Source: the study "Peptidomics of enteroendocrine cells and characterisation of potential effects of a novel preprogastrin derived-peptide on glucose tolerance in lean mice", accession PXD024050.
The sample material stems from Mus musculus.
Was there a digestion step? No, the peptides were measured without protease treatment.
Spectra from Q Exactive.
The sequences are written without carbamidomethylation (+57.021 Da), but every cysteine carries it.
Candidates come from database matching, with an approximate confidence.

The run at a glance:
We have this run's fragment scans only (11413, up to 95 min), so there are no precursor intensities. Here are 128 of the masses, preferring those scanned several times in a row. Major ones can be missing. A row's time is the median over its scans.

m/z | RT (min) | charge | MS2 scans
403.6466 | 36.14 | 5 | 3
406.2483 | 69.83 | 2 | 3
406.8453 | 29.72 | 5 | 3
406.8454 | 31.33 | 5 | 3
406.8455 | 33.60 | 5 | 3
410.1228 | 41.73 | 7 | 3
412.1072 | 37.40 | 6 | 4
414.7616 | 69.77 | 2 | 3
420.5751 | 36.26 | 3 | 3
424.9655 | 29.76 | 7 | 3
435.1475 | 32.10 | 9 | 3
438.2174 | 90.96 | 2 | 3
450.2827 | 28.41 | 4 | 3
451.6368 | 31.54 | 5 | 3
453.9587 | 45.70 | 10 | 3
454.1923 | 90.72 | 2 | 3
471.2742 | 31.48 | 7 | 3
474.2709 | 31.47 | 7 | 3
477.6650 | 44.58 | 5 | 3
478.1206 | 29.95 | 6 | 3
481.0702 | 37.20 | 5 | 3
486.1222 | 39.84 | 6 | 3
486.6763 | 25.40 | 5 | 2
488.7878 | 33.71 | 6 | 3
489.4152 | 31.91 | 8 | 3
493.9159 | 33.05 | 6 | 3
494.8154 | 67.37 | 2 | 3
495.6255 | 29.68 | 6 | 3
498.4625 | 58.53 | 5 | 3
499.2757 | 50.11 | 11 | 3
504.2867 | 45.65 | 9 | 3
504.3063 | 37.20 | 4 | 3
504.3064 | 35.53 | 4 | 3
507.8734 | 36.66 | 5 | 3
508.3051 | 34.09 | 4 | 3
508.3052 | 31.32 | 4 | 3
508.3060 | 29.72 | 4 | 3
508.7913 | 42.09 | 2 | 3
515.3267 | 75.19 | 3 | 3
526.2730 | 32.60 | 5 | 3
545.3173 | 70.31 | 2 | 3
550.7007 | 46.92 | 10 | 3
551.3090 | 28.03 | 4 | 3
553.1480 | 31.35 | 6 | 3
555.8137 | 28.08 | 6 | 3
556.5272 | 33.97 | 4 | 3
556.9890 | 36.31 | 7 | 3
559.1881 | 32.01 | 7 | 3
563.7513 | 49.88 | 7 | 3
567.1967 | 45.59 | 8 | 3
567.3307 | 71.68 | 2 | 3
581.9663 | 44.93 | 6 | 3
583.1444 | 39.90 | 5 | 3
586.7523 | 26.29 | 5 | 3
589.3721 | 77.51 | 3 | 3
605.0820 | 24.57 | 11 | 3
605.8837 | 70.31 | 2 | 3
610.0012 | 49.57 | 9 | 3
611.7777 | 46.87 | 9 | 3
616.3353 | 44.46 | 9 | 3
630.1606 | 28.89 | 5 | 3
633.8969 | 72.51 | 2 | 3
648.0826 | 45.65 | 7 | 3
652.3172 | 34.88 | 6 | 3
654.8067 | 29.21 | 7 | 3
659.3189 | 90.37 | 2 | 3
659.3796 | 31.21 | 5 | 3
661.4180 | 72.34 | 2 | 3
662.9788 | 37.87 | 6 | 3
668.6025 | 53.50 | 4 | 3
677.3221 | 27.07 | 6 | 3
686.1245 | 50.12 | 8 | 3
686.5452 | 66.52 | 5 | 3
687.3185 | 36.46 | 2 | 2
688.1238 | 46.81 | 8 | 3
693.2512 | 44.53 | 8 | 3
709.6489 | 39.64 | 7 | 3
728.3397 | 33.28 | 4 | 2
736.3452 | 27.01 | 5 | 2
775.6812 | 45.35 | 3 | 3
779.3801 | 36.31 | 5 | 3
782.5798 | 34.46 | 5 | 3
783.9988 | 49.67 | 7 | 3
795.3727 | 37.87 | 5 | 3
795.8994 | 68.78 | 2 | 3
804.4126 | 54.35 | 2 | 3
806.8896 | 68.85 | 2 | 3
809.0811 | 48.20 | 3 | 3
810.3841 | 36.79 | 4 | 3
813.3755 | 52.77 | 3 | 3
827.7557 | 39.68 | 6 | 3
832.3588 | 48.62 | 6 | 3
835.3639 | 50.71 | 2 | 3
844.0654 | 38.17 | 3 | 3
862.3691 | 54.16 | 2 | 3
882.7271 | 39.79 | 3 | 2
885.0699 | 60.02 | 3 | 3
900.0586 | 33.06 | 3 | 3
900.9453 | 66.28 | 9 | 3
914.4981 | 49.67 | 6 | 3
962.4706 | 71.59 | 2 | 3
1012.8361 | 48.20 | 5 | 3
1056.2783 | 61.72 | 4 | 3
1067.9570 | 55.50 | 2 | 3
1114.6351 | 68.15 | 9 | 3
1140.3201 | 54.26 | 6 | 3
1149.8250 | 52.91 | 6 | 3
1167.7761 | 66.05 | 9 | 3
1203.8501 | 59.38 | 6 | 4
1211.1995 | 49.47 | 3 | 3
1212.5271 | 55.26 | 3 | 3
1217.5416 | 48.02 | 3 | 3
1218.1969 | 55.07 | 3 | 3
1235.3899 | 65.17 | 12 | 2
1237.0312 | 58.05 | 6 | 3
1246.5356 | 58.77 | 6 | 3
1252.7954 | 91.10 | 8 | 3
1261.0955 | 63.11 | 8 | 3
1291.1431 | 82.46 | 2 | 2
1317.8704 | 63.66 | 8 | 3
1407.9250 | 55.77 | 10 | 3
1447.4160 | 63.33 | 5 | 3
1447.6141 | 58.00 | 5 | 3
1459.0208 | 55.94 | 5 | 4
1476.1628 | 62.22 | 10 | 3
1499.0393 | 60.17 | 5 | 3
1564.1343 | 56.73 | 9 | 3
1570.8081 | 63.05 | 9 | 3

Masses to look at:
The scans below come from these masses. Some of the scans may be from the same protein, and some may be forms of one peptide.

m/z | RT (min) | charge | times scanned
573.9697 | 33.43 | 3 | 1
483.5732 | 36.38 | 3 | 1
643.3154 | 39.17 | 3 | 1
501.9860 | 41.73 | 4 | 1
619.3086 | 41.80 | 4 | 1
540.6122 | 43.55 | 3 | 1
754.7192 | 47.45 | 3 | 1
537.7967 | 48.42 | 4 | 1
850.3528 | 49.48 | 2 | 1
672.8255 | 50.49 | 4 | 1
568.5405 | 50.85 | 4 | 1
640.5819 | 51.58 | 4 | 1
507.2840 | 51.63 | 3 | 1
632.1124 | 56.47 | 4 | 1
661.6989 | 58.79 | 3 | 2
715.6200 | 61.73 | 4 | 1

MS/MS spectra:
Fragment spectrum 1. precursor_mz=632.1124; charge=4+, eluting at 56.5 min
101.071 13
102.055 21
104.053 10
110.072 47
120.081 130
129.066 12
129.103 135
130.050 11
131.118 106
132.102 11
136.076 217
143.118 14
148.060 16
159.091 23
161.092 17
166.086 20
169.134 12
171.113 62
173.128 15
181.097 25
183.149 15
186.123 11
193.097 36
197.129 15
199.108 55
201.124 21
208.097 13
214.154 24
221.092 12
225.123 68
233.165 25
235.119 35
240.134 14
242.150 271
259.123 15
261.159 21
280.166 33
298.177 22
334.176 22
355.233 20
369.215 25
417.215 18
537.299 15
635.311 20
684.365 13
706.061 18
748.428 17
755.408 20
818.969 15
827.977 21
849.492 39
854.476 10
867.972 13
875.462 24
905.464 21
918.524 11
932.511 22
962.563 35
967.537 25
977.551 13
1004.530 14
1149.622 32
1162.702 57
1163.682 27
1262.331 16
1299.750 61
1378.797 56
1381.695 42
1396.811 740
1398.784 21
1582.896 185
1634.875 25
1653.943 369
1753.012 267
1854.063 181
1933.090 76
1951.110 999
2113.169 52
Best candidate: LQIGYPTVASVPHSIINGYKRVL (confidence 0.99)
Protein: Large ribosomal subunit protein uL10 (Rplp0, P14869)
Identified fragments:
y18+ 1951.110
y12+ 1396.811
y15+ 1653.943
b2+ 242.150
y16+ 1753.012
immonium Y 136.076
y14+ 1582.896
y17+ 1854.063
y18-H2O+ 1933.090
b2-NH3+ 225.123
internal-IG 171.113
y11+ 1299.750
y10+ 1162.702
y12-H2O+ 1378.797
internal-PT 199.108
immonium H 110.072
y7+ 849.492
internal-GY-CO 193.097
internal-PH 235.119
internal-PTV-H2O 280.166
y18-NH3++ 967.537
internal-PTVA 369.215
internal-PT-H2O 181.097
a2+ 214.154
internal-PTV 298.177
internal-IGY 334.176
internal-TV 201.124
b3+ 355.233
b7-H2O+ 755.408
internal-TV-CO 173.128
y15-NH3++ 818.969
internal-VP 197.129
internal-IG-CO 143.118
immonium Q 101.071
internal-VP-CO 169.134
internal-GY 221.092
y17-H2O++ 918.524
y1+ 132.102
b8-H2O+ 854.476

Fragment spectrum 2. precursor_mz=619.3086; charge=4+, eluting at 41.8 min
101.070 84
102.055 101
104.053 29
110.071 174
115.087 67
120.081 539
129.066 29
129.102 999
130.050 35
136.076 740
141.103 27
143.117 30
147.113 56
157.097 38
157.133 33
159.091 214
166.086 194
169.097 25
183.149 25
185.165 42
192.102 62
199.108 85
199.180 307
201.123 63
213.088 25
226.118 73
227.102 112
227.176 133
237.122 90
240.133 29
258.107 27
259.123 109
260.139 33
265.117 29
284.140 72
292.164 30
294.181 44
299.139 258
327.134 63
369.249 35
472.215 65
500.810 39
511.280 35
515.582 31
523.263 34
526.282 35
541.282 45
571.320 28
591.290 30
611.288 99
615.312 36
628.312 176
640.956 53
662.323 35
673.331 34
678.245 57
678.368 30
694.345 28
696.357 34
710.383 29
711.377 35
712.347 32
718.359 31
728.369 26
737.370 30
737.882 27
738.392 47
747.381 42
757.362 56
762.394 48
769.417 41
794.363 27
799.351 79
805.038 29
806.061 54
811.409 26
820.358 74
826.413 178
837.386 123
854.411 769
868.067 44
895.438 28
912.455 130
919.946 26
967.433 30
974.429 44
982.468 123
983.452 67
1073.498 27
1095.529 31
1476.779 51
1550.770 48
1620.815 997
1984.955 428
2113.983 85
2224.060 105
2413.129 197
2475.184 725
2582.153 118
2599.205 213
Best candidate: DRKNNPEPWNKLGPNEQYKF (confidence 0.90)
Protein: Cytochrome c oxidase subunit NDUFA4 (Ndufa4, Q62425)
Identified fragments:
y13+ 1620.815
b7+ 854.411
immonium Y 136.076
immonium F 120.081
immonium W 159.091
y1+ 166.086
a7+ 826.413
b5+ 628.312
y8+ 982.468
b7-NH3+ 837.386
immonium E 102.055
b5-NH3+ 611.288
immonium Q 101.070
y12++ 762.394
y2+ 294.181
b17+++ 673.331
b12-H2O++ 737.882

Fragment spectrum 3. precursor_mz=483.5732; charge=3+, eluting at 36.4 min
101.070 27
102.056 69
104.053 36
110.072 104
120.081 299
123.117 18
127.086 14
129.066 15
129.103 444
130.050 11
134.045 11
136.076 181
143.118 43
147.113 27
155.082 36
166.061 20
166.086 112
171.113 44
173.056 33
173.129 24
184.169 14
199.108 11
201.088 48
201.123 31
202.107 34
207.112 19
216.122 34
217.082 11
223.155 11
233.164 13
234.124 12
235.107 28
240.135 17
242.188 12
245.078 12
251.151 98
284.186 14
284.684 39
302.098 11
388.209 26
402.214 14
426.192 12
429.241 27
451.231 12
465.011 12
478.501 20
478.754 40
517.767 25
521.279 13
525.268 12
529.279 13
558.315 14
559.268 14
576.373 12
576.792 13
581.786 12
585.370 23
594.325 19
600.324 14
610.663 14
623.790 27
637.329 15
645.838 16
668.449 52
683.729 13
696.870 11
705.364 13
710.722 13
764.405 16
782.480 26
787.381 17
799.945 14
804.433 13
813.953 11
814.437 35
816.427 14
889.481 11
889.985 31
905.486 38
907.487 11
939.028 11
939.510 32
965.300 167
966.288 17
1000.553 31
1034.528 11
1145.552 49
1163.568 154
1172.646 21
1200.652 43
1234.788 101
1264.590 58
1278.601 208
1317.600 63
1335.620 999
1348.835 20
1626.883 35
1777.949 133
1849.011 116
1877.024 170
Best candidate: LGDEETVRKAMEA (confidence 0.99)
Protein: Phosphoglycerate mutase 1 (Pgam1, Q9DBJ1) (or a close relative)
Identified fragments:
y12+ 1335.620
y11+ 1278.601
y10+ 1163.568
immonium E 102.056
y12-H2O+ 1317.600
y10-H2O+ 1145.552
y2-H2O+ 201.088
b2+ 171.113
a2+ 143.118
y8+ 905.486
immonium M 104.053
y9++ 517.767
y6+ 705.364
y7+ 804.433
internal-GDE 302.098
y9+ 1034.528

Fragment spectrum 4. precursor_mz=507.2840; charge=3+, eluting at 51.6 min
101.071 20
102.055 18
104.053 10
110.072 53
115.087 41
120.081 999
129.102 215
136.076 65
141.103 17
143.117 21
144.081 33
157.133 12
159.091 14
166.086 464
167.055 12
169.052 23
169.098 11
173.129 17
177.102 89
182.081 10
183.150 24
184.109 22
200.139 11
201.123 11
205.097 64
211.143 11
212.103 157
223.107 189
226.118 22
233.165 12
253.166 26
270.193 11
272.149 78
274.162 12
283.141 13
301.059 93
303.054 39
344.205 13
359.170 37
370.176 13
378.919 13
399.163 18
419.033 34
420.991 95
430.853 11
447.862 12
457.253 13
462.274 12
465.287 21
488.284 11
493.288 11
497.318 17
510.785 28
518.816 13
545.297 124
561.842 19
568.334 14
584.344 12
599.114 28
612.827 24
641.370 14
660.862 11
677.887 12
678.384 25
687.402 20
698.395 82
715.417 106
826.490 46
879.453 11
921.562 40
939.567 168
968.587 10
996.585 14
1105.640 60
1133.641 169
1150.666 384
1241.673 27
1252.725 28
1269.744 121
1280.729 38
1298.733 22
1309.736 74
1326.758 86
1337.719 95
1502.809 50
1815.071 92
Best candidate: LRINSGGKLPNFGF (confidence 0.99)
Protein: Ras GTPase-activating protein-binding protein 1 (G3bp1, P97855)
Identified fragments:
immonium F 120.081
y1+ 166.086
b11+ 1150.666
y2+ 223.107
b11-NH3+ 1133.641
b9+ 939.567
internal-PN 212.103
b13-NH3+ 1337.719
b7+ 698.395
y2-H2O+ 205.097
b8+ 826.490
b9-H2O+ 921.562
internal-PNF 359.170
b2-NH3+ 253.166
internal-LP-CO 183.150
internal-PN-CO 184.109
b4+ 497.318
b6+ 641.370
y3+ 370.176
b10++ 518.816
b13++ 677.887
b5+ 584.344
internal-LP 211.143
b2+ 270.193

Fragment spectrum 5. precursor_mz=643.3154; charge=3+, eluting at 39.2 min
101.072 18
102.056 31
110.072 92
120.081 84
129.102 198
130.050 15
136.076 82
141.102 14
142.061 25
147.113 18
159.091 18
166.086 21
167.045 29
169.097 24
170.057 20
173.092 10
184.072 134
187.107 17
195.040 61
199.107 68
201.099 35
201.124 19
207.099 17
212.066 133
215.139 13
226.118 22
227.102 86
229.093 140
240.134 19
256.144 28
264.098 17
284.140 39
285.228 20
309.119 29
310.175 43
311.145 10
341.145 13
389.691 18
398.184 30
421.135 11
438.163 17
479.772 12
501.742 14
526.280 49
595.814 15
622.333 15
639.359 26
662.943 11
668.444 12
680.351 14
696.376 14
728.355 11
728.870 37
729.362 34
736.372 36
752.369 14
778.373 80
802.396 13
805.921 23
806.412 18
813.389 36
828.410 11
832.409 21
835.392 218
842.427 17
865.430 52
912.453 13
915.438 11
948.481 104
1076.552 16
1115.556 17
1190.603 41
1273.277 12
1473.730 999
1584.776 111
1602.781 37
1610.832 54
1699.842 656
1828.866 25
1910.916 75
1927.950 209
Best candidate: NNPEPWNKLGPNEQYK (confidence 0.99)
Protein: Cytochrome c oxidase subunit NDUFA4 (Ndufa4, Q62425)
Identified fragments:
y12+ 1473.730
y14+ 1699.842
y7+ 835.392
y1-H2O+ 129.102
b2+ 229.093
b2-NH3+ 212.066
y13-H2O+ 1584.776
y8+ 948.481
internal-PE 227.102
immonium Y 136.076
y6+ 778.373
internal-PE-CO 199.107
internal-PWNK 526.280
y2+ 310.175
y10+ 1190.603
y4++ 284.140
y13+ 1602.781
y12-NH3++ 728.870
a2+ 201.099
immonium E 102.056
internal-PWN 398.184
b3-NH3+ 309.119
internal-PWNKL 639.359
immonium W 159.091
y6++ 389.691
y1+ 147.113
immonium Q 101.072
b4-NH3+ 438.163
y9+ 1076.552
y10++ 595.814
internal-PWNKLG 696.376
y11-NH3++ 680.351
internal-PEPWNK 752.369
internal-NPE 341.145

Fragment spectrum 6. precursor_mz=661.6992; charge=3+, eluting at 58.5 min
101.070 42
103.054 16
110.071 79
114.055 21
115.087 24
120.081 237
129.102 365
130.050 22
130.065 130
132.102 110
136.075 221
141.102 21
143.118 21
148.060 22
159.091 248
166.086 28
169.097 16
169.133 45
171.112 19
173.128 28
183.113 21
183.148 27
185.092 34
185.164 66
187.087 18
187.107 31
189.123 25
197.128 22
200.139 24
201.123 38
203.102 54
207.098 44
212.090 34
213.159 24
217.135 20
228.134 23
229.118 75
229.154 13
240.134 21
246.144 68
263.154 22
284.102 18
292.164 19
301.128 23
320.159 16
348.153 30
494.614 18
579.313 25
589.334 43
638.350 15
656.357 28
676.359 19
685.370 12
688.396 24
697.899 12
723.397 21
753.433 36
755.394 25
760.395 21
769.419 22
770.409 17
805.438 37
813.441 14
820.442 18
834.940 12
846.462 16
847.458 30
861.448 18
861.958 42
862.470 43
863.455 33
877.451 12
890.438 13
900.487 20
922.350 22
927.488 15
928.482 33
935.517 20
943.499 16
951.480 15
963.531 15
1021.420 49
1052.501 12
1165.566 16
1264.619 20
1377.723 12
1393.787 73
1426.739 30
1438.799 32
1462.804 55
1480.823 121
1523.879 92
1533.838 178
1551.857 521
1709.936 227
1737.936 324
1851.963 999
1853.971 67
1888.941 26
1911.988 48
Best candidate: [Acetyl]-AAYKLVLIRHGESAWNL (confidence 0.99)
Protein: Phosphoglycerate mutase 1 (Pgam1, Q9DBJ1)
Identified fragments:
b16+ 1851.963
b14+ 1551.857
b15+ 1737.936
immonium W 159.091
a15+ 1709.936
immonium Y 136.075
b14-H2O+ 1533.838
b13+ 1480.823
y1+ 132.102
immonium H 110.071
y2-NH3+ 229.118
b12+ 1393.787
y2+ 246.144
internal-LV-CO 185.164
b13-H2O+ 1462.804
b5+ 589.334
b2+ 185.092
b3+ 348.153
b6+ 688.396
internal-LV 213.159
y2-H2O+ 228.134
internal-WN 301.128
b1+ 114.055
y16++ 935.517
internal-YK 292.164
a3+ 320.159
y10-NH3+ 1165.566
y12-NH3+ 1377.723

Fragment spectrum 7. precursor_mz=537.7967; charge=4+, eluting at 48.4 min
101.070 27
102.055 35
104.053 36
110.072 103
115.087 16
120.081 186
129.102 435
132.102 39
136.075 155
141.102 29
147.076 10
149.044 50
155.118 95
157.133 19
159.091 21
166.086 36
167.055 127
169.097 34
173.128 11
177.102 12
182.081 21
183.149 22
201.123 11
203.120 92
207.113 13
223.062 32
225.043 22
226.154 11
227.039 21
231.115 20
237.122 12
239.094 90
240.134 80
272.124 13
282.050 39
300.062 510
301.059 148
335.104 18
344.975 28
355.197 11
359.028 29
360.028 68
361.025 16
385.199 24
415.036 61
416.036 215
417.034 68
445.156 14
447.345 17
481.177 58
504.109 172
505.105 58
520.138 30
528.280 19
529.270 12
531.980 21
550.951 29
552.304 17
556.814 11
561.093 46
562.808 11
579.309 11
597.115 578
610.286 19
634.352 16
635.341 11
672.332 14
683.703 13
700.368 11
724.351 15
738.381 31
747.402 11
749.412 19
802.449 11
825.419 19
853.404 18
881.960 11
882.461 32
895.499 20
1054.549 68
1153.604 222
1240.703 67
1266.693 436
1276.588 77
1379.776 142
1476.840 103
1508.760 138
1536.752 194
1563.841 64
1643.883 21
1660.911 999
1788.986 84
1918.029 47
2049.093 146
Best candidate: VMEKPSPLLVGREFVRQY (confidence 0.99)
Protein: Ras GTPase-activating protein-binding protein 1 (G3bp1, P97855) (or a close relative)
Identified fragments:
y14+ 1660.911
y10+ 1266.693
y9+ 1153.604
immonium F 120.081
immonium Y 136.075
y17+ 2049.093
y11+ 1379.776
y12+ 1476.840
a2+ 203.120
y15+ 1788.986
y8+ 1054.549
y13+ 1563.841
y16+ 1918.029
immonium M 104.053
immonium E 102.055
b8+ 882.461
immonium Q 101.070
b7++ 385.199
y1+ 182.081
y14-NH3+ 1643.883
b2+ 231.115
b6+ 672.332
y17+++ 683.703
internal-EKP 355.197

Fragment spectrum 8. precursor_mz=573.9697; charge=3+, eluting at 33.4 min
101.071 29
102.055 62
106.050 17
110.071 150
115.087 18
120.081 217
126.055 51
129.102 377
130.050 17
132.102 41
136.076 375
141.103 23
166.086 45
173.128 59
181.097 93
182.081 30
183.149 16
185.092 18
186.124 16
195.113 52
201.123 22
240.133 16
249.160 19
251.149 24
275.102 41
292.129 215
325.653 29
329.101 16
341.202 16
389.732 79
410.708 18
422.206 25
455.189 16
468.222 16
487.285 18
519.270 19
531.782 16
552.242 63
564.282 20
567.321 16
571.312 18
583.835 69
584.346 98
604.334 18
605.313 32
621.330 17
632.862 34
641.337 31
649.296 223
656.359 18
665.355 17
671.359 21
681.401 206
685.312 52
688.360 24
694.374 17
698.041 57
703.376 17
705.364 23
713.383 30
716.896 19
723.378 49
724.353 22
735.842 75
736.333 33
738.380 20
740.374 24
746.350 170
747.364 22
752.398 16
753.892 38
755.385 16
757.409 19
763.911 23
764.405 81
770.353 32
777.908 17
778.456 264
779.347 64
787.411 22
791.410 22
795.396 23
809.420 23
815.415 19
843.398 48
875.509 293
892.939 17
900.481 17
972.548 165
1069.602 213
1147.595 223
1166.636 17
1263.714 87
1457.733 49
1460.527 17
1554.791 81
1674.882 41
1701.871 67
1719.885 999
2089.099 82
Best candidate: FQRPENALKRANEF (confidence 0.90)
Protein: Eukaryotic translation initiation factor 3 subunit A (Eif3a, P23116)
Identified fragments:
precursor+ 1719.885
immonium F 120.081
b13+ 1554.791
y6+ 764.405
immonium E 102.055
b7+ 843.398
y1+ 166.086
b12++ 713.383
immonium Q 101.071
b7++ 422.206
y6-NH3+ 747.364
a7+ 815.415
b11++ 656.359
b13++ 777.908
y9++ 531.782

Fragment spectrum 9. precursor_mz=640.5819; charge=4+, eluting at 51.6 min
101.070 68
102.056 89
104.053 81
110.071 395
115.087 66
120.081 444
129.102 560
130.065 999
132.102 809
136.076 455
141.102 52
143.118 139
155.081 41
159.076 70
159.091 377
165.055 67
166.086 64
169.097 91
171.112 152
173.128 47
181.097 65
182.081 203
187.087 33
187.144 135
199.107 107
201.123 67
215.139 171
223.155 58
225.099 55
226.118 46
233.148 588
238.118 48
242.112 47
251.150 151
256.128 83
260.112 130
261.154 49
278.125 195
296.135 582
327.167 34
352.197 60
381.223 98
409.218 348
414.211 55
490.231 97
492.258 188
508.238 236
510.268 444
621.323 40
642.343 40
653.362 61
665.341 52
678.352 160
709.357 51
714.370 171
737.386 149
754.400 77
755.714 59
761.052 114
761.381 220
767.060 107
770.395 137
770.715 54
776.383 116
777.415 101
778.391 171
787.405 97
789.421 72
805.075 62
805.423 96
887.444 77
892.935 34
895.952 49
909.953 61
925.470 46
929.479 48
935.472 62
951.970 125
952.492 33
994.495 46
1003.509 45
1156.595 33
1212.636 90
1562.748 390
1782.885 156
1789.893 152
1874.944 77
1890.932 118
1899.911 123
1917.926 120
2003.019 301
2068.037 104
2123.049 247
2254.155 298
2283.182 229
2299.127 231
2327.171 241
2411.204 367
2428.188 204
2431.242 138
Best candidate: ASHLTPAVYARLCDKTTPTGWTL (confidence 0.90)
Protein: Creatine kinase U-type, mitochondrial (Ckmt1, P30275)
Identified fragments:
y1+ 132.102
y2+ 233.148
b3+ 296.135
immonium Y 136.076
b5+ 510.268
immonium H 110.071
immonium W 159.091
b22-NH3+ 2411.204
b4+ 409.218
b20-H2O+ 2123.049
b21+ 2327.171
b22+ 2428.188
b3-H2O+ 278.125
b5-H2O+ 492.258
b14++ 778.391
b20+++ 714.370
y2-H2O+ 215.139
b7+ 678.352
y15+ 1782.885
internal-AV 171.112
internal-HL 251.150
internal-AV-CO 143.118
b21+++ 776.383
internal-TP 199.107
b8+ 777.415
a4+ 381.223
internal-PA 169.097
internal-PTG 256.128
b2+ 159.076
internal-TP-H2O 181.097
internal-HLT 352.197
internal-HL-CO 223.155
internal-SH 225.099
internal-PA-CO 141.102
internal-PTG-H2O 238.118

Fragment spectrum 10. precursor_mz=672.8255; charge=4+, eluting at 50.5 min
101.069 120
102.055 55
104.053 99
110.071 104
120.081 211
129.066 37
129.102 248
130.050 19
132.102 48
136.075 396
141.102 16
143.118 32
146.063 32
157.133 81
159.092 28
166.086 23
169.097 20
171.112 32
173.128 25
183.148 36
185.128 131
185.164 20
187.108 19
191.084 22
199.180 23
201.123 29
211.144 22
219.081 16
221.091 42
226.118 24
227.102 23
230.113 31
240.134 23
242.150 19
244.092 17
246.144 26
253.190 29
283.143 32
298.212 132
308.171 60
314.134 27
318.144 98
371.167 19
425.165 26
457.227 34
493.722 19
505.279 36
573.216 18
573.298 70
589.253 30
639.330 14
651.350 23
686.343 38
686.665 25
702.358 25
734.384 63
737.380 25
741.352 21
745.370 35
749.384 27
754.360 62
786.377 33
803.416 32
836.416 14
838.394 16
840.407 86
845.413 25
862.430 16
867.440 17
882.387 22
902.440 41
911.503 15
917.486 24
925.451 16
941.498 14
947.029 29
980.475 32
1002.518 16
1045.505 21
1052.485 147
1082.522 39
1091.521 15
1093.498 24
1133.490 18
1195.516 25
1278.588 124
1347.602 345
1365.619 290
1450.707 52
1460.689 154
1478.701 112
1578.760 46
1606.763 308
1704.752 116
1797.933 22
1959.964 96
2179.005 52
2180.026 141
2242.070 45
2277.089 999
Best candidate: VAHFTFHPDPESLQYGQTQKMNL (confidence 0.99)
Protein: 2-oxoisovalerate dehydrogenase subunit beta, mitochondrial (Bckdhb, Q6P3A8)
Identified fragments:
immonium Y 136.075
b12-H2O+ 1347.602
b14+ 1606.763
b12+ 1365.619
immonium F 120.081
b13-H2O+ 1460.689
b9+ 1052.485
b11+ 1278.588
b13+ 1478.701
immonium H 110.071
immonium M 104.053
b7+ 840.407
y6+ 734.384
b3+ 308.171
immonium E 102.055
a13+ 1450.707
y1+ 132.102
a14+ 1578.760
internal-YG 221.091
y8-NH3+ 902.440
y9+ 1082.522
y4+ 505.279
b2+ 171.112
a2+ 143.118
internal-QT 230.113
internal-SL 201.123
internal-PES 314.134
y2+ 246.144
y7-NH3+ 845.413
internal-SL-CO 173.128
internal-PE 227.102
internal-LQ 242.150

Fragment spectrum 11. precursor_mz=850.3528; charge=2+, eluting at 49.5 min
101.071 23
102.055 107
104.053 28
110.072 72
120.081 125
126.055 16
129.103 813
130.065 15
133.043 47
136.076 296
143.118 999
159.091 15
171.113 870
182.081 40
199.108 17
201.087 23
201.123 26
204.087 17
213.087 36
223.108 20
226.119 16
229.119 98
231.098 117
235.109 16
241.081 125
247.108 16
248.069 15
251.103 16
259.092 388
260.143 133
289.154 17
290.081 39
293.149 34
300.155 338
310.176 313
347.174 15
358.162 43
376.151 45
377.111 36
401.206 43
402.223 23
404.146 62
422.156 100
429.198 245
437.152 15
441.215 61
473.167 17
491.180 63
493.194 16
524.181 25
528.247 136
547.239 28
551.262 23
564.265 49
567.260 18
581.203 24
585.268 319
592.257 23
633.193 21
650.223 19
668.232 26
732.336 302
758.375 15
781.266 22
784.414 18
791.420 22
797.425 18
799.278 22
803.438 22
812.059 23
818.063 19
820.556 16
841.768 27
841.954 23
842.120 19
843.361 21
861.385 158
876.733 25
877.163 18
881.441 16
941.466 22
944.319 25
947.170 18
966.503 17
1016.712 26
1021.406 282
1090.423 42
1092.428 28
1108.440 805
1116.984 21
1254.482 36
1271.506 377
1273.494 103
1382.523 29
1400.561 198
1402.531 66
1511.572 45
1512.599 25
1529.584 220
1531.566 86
Best candidate: AVEEYSCEFGSMKY (confidence 0.99)
Protein: Solute carrier family 25 member 3 (Slc25a3, Q8VEM8)
Identified fragments:
a2+ 143.118
b2+ 171.113
y9+ 1108.440
internal-EE 259.092
y10+ 1271.506
b3+ 300.155
y5+ 585.268
y2+ 310.176
y6+ 732.336
immonium Y 136.076
y8+ 1021.406
b4+ 429.198
y12+ 1529.584
y11+ 1400.561
y7+ 861.385
y4+ 528.247
internal-MK 260.143
immonium F 120.081
internal-EE-H2O 241.081
internal-EE-CO 231.098
immonium E 102.055
internal-EEY 422.156
internal-VE 229.119
internal-EEY-H2O 404.146
y3+ 441.215
a5+ 564.265
immonium C(cam) 133.043
y12-H2O+ 1511.572
internal-VEE 358.162
y9-H2O+ 1090.423
y1+ 182.081
internal-CE 290.081
y10-NH3+ 1254.482
internal-SCE 377.111
y2-NH3+ 293.149
y11-H2O+ 1382.523
immonium M 104.053
internal-VE-CO 201.123
internal-SCEF 524.181
b5+ 592.257
y7-H2O+ 843.361
internal-YS-CO 223.108
y5-H2O+ 567.260
internal-YS 251.103
internal-SC 248.069
internal-SMK 347.174

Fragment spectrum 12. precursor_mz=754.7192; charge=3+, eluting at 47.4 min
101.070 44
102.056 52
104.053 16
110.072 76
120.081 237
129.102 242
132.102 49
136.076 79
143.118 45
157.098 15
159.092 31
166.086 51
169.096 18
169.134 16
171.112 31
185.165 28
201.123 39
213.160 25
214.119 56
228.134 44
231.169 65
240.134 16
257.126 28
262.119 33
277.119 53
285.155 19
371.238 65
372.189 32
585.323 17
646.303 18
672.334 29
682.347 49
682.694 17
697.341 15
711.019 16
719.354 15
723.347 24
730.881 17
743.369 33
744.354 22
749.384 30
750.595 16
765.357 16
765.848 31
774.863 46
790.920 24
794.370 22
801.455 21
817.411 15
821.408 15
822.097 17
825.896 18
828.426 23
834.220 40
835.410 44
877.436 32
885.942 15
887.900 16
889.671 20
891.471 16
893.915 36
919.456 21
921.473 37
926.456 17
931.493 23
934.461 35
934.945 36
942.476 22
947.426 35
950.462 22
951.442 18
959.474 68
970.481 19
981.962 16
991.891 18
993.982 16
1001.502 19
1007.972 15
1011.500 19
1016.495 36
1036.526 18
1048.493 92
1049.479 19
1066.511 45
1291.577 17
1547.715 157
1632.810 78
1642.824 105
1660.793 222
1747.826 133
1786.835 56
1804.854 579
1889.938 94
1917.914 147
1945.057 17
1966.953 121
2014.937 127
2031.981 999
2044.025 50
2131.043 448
Best candidate: FNDSQRQATKDAGQISGLNVL (confidence 0.99)
Protein: Stress-70 protein, mitochondrial (Hspa9, P38647)
Identified fragments:
b19+ 2031.981
b17+ 1804.854
b20+ 2131.043
immonium F 120.081
b15+ 1660.793
b14+ 1547.715
b18+ 1917.914
b16+ 1747.826
b19-NH3+ 2014.937
a18+ 1889.938
b9+ 1048.493
a15+ 1632.810
b18++ 959.474
y2+ 231.169
b17-H2O+ 1786.835
internal-NV 214.119
y1+ 132.102
internal-GL-CO 143.118
internal-LN 228.134
immonium Q 101.070
internal-IS 201.123
b17-H2O++ 893.915
b19++ 1016.495
b8+ 947.426
b2+ 262.119
internal-KDAG 372.189
internal-GL 171.112
b14-NH3++ 765.848
y15-NH3++ 749.384
internal-AGQ 257.126
y2-H2O+ 213.160
b18-H2O++ 950.462
internal-GLN 285.155
b11++ 646.303
y6-NH3+ 585.323
b14-H2O++ 765.357
y17-NH3++ 891.471
b19-NH3++ 1007.972

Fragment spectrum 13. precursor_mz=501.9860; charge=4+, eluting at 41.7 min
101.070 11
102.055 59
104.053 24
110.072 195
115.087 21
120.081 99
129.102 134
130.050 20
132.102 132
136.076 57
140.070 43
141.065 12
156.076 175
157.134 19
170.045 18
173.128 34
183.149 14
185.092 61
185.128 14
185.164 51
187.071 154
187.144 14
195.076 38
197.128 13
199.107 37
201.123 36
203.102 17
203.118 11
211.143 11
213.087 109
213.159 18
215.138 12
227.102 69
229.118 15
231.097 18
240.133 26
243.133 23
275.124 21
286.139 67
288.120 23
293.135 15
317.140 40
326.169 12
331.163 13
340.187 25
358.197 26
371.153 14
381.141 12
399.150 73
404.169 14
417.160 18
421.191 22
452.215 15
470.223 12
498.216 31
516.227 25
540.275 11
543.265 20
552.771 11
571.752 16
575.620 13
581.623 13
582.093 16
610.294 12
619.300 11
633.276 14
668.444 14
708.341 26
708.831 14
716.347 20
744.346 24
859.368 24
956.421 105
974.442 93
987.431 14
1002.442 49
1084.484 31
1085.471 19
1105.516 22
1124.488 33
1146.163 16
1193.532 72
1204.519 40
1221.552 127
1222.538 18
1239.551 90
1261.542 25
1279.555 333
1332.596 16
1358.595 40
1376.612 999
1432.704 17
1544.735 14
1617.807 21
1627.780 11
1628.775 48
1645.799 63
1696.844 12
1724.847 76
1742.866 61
Best candidate: ETGEVIPPMRDFPDQHH (confidence 0.99)
Protein: NADH dehydrogenase [ubiquinone] 1 beta subcomplex subunit 6 (Ndufb6, Q3UIU2)
Identified fragments:
y11+ 1376.612
y10+ 1279.555
immonium H 110.072
y1+ 156.076
internal-GE 187.071
b2-H2O+ 213.087
immonium F 120.081
b4-H2O+ 399.150
internal-GEV 286.139
a1+ 102.055
internal-VI-CO 185.164
y5++ 317.140
y11-H2O+ 1358.595
internal-EV-CO 201.123
b5-H2O+ 498.216
b5+ 516.227
y10-H2O+ 1261.542
internal-PPMRDF 744.346
immonium M 104.053
b3+ 288.120
y3+ 421.191
y2-H2O+ 275.124
b2+ 231.097
b4+ 417.160
internal-VI 213.159
a2+ 203.102
y2+ 293.135
internal-EV 229.118
y5+ 633.276
internal-IP-CO 183.149
y3-NH3+ 404.169
internal-IP 211.143
immonium Q 101.070

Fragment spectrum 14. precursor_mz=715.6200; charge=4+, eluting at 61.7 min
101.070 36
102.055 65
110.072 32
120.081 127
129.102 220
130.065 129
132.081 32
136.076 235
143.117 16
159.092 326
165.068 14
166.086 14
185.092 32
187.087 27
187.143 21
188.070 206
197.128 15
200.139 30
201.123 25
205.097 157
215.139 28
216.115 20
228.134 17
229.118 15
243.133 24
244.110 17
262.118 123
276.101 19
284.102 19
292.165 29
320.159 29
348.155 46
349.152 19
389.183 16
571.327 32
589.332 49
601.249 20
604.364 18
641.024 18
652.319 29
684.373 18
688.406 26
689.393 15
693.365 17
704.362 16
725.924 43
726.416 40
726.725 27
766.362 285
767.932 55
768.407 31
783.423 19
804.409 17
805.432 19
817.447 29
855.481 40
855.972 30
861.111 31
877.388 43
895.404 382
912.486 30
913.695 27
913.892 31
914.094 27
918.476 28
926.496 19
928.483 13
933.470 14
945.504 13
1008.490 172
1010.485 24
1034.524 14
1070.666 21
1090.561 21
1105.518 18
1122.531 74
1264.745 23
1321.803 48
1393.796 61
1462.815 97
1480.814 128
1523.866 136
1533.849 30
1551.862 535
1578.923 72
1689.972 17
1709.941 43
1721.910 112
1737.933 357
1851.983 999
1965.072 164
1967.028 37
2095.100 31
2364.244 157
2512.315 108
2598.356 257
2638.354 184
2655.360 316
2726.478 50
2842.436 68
Relative to scan 6, the neutral mass is about 876.38 Da heavier. Shared peaks include that scan's b3+, b5+, b6+, b12+, b13+, b14+, b15+ and b16+. Shifted by that mass: that scan's y1+ to 1008.490 (y8+ here), y2+ to 1122.531 (y9+ here).
Best candidate: [Acetyl]-AAYKLVLIRHGESAWNLENRFSGW (confidence 0.99)
Protein: Phosphoglycerate mutase 1 (Pgam1, Q9DBJ1)
Identified fragments:
b16+ 1851.983
b14+ 1551.862
y7+ 895.404
b15+ 1737.933
immonium W 159.092
b23+ 2655.360
y6+ 766.362
b22+ 2598.356
immonium Y 136.076
b23-NH3+ 2638.354
y8+ 1008.490
b17+ 1965.072
b20+ 2364.244
y1+ 205.097
a14+ 1523.866
b13+ 1480.814
immonium F 120.081
y2+ 262.118
y21+ 2512.315
b13-H2O+ 1462.815
y9+ 1122.531
immonium E 102.055
b12+ 1393.796
b5+ 589.332
b3+ 348.155
a15+ 1709.941
y7-H2O+ 877.388
immonium H 110.072
b5-H2O+ 571.327
b2+ 185.092
internal-NL-CO 200.139
b14-H2O+ 1533.849
a3+ 320.159
y5+ 652.319
internal-YK 292.165
internal-LE-CO 215.139
y1-H2O+ 187.087
b6+ 688.406
internal-LE 243.133
b11+ 1264.745
b9+ 1070.666
b16++ 926.496
y3+ 349.152
b10++ 604.364
internal-NL 228.134

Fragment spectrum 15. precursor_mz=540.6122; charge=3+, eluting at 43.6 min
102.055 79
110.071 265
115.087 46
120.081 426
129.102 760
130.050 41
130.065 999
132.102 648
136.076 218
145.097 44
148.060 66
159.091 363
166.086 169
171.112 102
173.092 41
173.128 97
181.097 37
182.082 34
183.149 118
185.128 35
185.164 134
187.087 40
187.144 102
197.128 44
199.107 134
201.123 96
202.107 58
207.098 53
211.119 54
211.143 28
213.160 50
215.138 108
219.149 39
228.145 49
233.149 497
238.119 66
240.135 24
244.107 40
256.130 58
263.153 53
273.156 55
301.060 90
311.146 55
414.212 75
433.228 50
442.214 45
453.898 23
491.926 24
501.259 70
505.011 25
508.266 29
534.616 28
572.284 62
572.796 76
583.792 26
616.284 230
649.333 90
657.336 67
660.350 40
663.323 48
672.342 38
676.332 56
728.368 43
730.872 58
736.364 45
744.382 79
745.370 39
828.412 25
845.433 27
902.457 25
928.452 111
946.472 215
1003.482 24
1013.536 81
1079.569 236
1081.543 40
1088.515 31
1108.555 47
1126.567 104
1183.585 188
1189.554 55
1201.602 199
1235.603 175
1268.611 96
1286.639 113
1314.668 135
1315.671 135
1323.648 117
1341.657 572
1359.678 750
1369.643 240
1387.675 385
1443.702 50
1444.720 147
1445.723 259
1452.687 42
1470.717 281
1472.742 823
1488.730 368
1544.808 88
Compared with scan 9, this peptide measures about 939.48 Da lighter. Shared peaks include scan 9's y1+ and y2+. Shifted by that mass: that scan's b21+ to 1387.675 (b12+ here), b22+ to 1488.730 (b13+ here).
Best candidate: ARLCDKTTPTGWTL (confidence 0.99)
Protein: Creatine kinase U-type, mitochondrial (Ckmt1, P30275)
Identified fragments:
a12+ 1359.678
y1+ 132.102
y2+ 233.149
b12+ 1387.675
b13+ 1488.730
immonium W 159.091
b13-H2O+ 1470.717
b5+ 616.284
b8+ 946.472
b11+ 1201.602
b11-H2O+ 1183.585
b8-H2O+ 928.452
y2-H2O+ 215.138
b10-H2O+ 1126.567
b6+ 744.382
b10++ 572.796
b7-H2O++ 414.212
b4+ 501.259
internal-PTG-H2O 238.119
internal-PTG 256.130
b2-NH3+ 211.119
b2+ 228.145
b7+ 845.433
b7-NH3+ 828.412

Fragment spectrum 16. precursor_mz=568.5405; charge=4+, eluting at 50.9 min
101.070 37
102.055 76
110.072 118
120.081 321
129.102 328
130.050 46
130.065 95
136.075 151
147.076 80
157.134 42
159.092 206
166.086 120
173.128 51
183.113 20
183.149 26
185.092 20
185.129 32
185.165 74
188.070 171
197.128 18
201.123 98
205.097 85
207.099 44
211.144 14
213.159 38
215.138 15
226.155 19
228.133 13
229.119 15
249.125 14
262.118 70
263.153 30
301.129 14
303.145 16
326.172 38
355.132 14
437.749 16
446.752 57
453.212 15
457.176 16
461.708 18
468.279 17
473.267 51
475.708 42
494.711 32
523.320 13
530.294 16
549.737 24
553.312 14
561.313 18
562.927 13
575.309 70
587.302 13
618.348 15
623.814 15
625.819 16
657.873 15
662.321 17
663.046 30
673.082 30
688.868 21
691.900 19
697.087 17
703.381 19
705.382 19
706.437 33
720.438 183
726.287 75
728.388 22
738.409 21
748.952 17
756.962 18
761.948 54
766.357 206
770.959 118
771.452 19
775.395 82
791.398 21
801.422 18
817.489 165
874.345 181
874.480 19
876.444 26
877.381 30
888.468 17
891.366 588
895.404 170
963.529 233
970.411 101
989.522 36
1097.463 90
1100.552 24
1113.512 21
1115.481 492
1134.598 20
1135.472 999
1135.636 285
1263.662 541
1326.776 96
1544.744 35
Against scan 14, this peptide measures about 588.32 Da lighter. The peaks in common include that scan's y1+, y2+, y6+ and y7+. Shifted by that mass: that scan's b14+ to 963.529 (b9+ here), b16+ to 1263.662 (b11+ here).
Best candidate: VLIRHGESAWNLENRFSGW (confidence 0.99)
Protein: Phosphoglycerate mutase 1 (Pgam1, Q9DBJ1)
Identified fragments:
b11+ 1263.662
immonium F 120.081
b9+ 963.529
y6+ 766.357
immonium W 159.092
y7+ 895.404
immonium H 110.072
y1+ 205.097
immonium E 102.055
a2+ 185.165
y2+ 262.118
b10++ 575.309
b8++ 446.752
b9-H2O++ 473.267
b2+ 213.159
y7-H2O+ 877.381
b12++ 688.868
b8-H2O+ 874.480
b14-H2O++ 801.422
b15++ 888.468
b8-H2O++ 437.749
b11-NH3++ 623.814

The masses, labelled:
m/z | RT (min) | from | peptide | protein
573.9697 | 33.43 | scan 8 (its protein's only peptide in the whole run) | FQRPENALKRANEF | Eif3a (rests on one peptide)
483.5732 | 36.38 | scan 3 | LGDEETVRKAMEA | Pgam1 (or a close relative)
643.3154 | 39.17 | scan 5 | NNPEPWNKLGPNEQYK | Ndufa4
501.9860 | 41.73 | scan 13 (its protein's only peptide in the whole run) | ETGEVIPPMRDFPDQHH | Ndufb6 (rests on one peptide)
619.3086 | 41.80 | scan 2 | DRKNNPEPWNKLGPNEQYKF | Ndufa4
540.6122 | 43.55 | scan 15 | ARLCDKTTPTGWTL | Ckmt1
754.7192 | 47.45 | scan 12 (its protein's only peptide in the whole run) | FNDSQRQATKDAGQISGLNVL | Hspa9 (rests on one peptide)
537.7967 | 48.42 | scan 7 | VMEKPSPLLVGREFVRQY | G3bp1 (or a close relative)
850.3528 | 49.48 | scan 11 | AVEEYSCEFGSMKY | Slc25a3
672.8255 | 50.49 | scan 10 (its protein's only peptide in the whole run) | VAHFTFHPDPESLQYGQTQKMNL | Bckdhb (rests on one peptide)
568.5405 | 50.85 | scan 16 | VLIRHGESAWNLENRFSGW | Pgam1
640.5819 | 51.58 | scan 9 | ASHLTPAVYARLCDKTTPTGWTL | Ckmt1
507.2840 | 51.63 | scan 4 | LRINSGGKLPNFGF | G3bp1
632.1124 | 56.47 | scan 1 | LQIGYPTVASVPHSIINGYKRVL | Rplp0
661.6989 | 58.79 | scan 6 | [Acetyl]-AAYKLVLIRHGESAWNL | Pgam1
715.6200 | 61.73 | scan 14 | [Acetyl]-AAYKLVLIRHGESAWNLENRFSGW | Pgam1

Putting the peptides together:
- Scans 2 and 5: 2 peptides of Cytochrome c oxidase subunit NDUFA4 (Ndufa4, Q62425). These scans cover residues 46-65 of its 82 residues.
- Scans 3, 6, 14 and 16: 4 peptides of Phosphoglycerate mutase 1 (Pgam1, Q9DBJ1). These scans cover residues 2-25 and 233-245 of its 254 residues. 1 of the peptides could also come from a close relative.
- Scans 4 and 7: 2 peptides of Ras GTPase-activating protein-binding protein 1 (G3bp1, P97855). These scans cover residues 2-19 and 367-380 of its 465 residues. 1 of the peptides could also come from a close relative.
- Scans 9 and 15: 2 peptides of Creatine kinase U-type, mitochondrial (Ckmt1, P30275). These scans cover residues 65-87 of its 418 residues.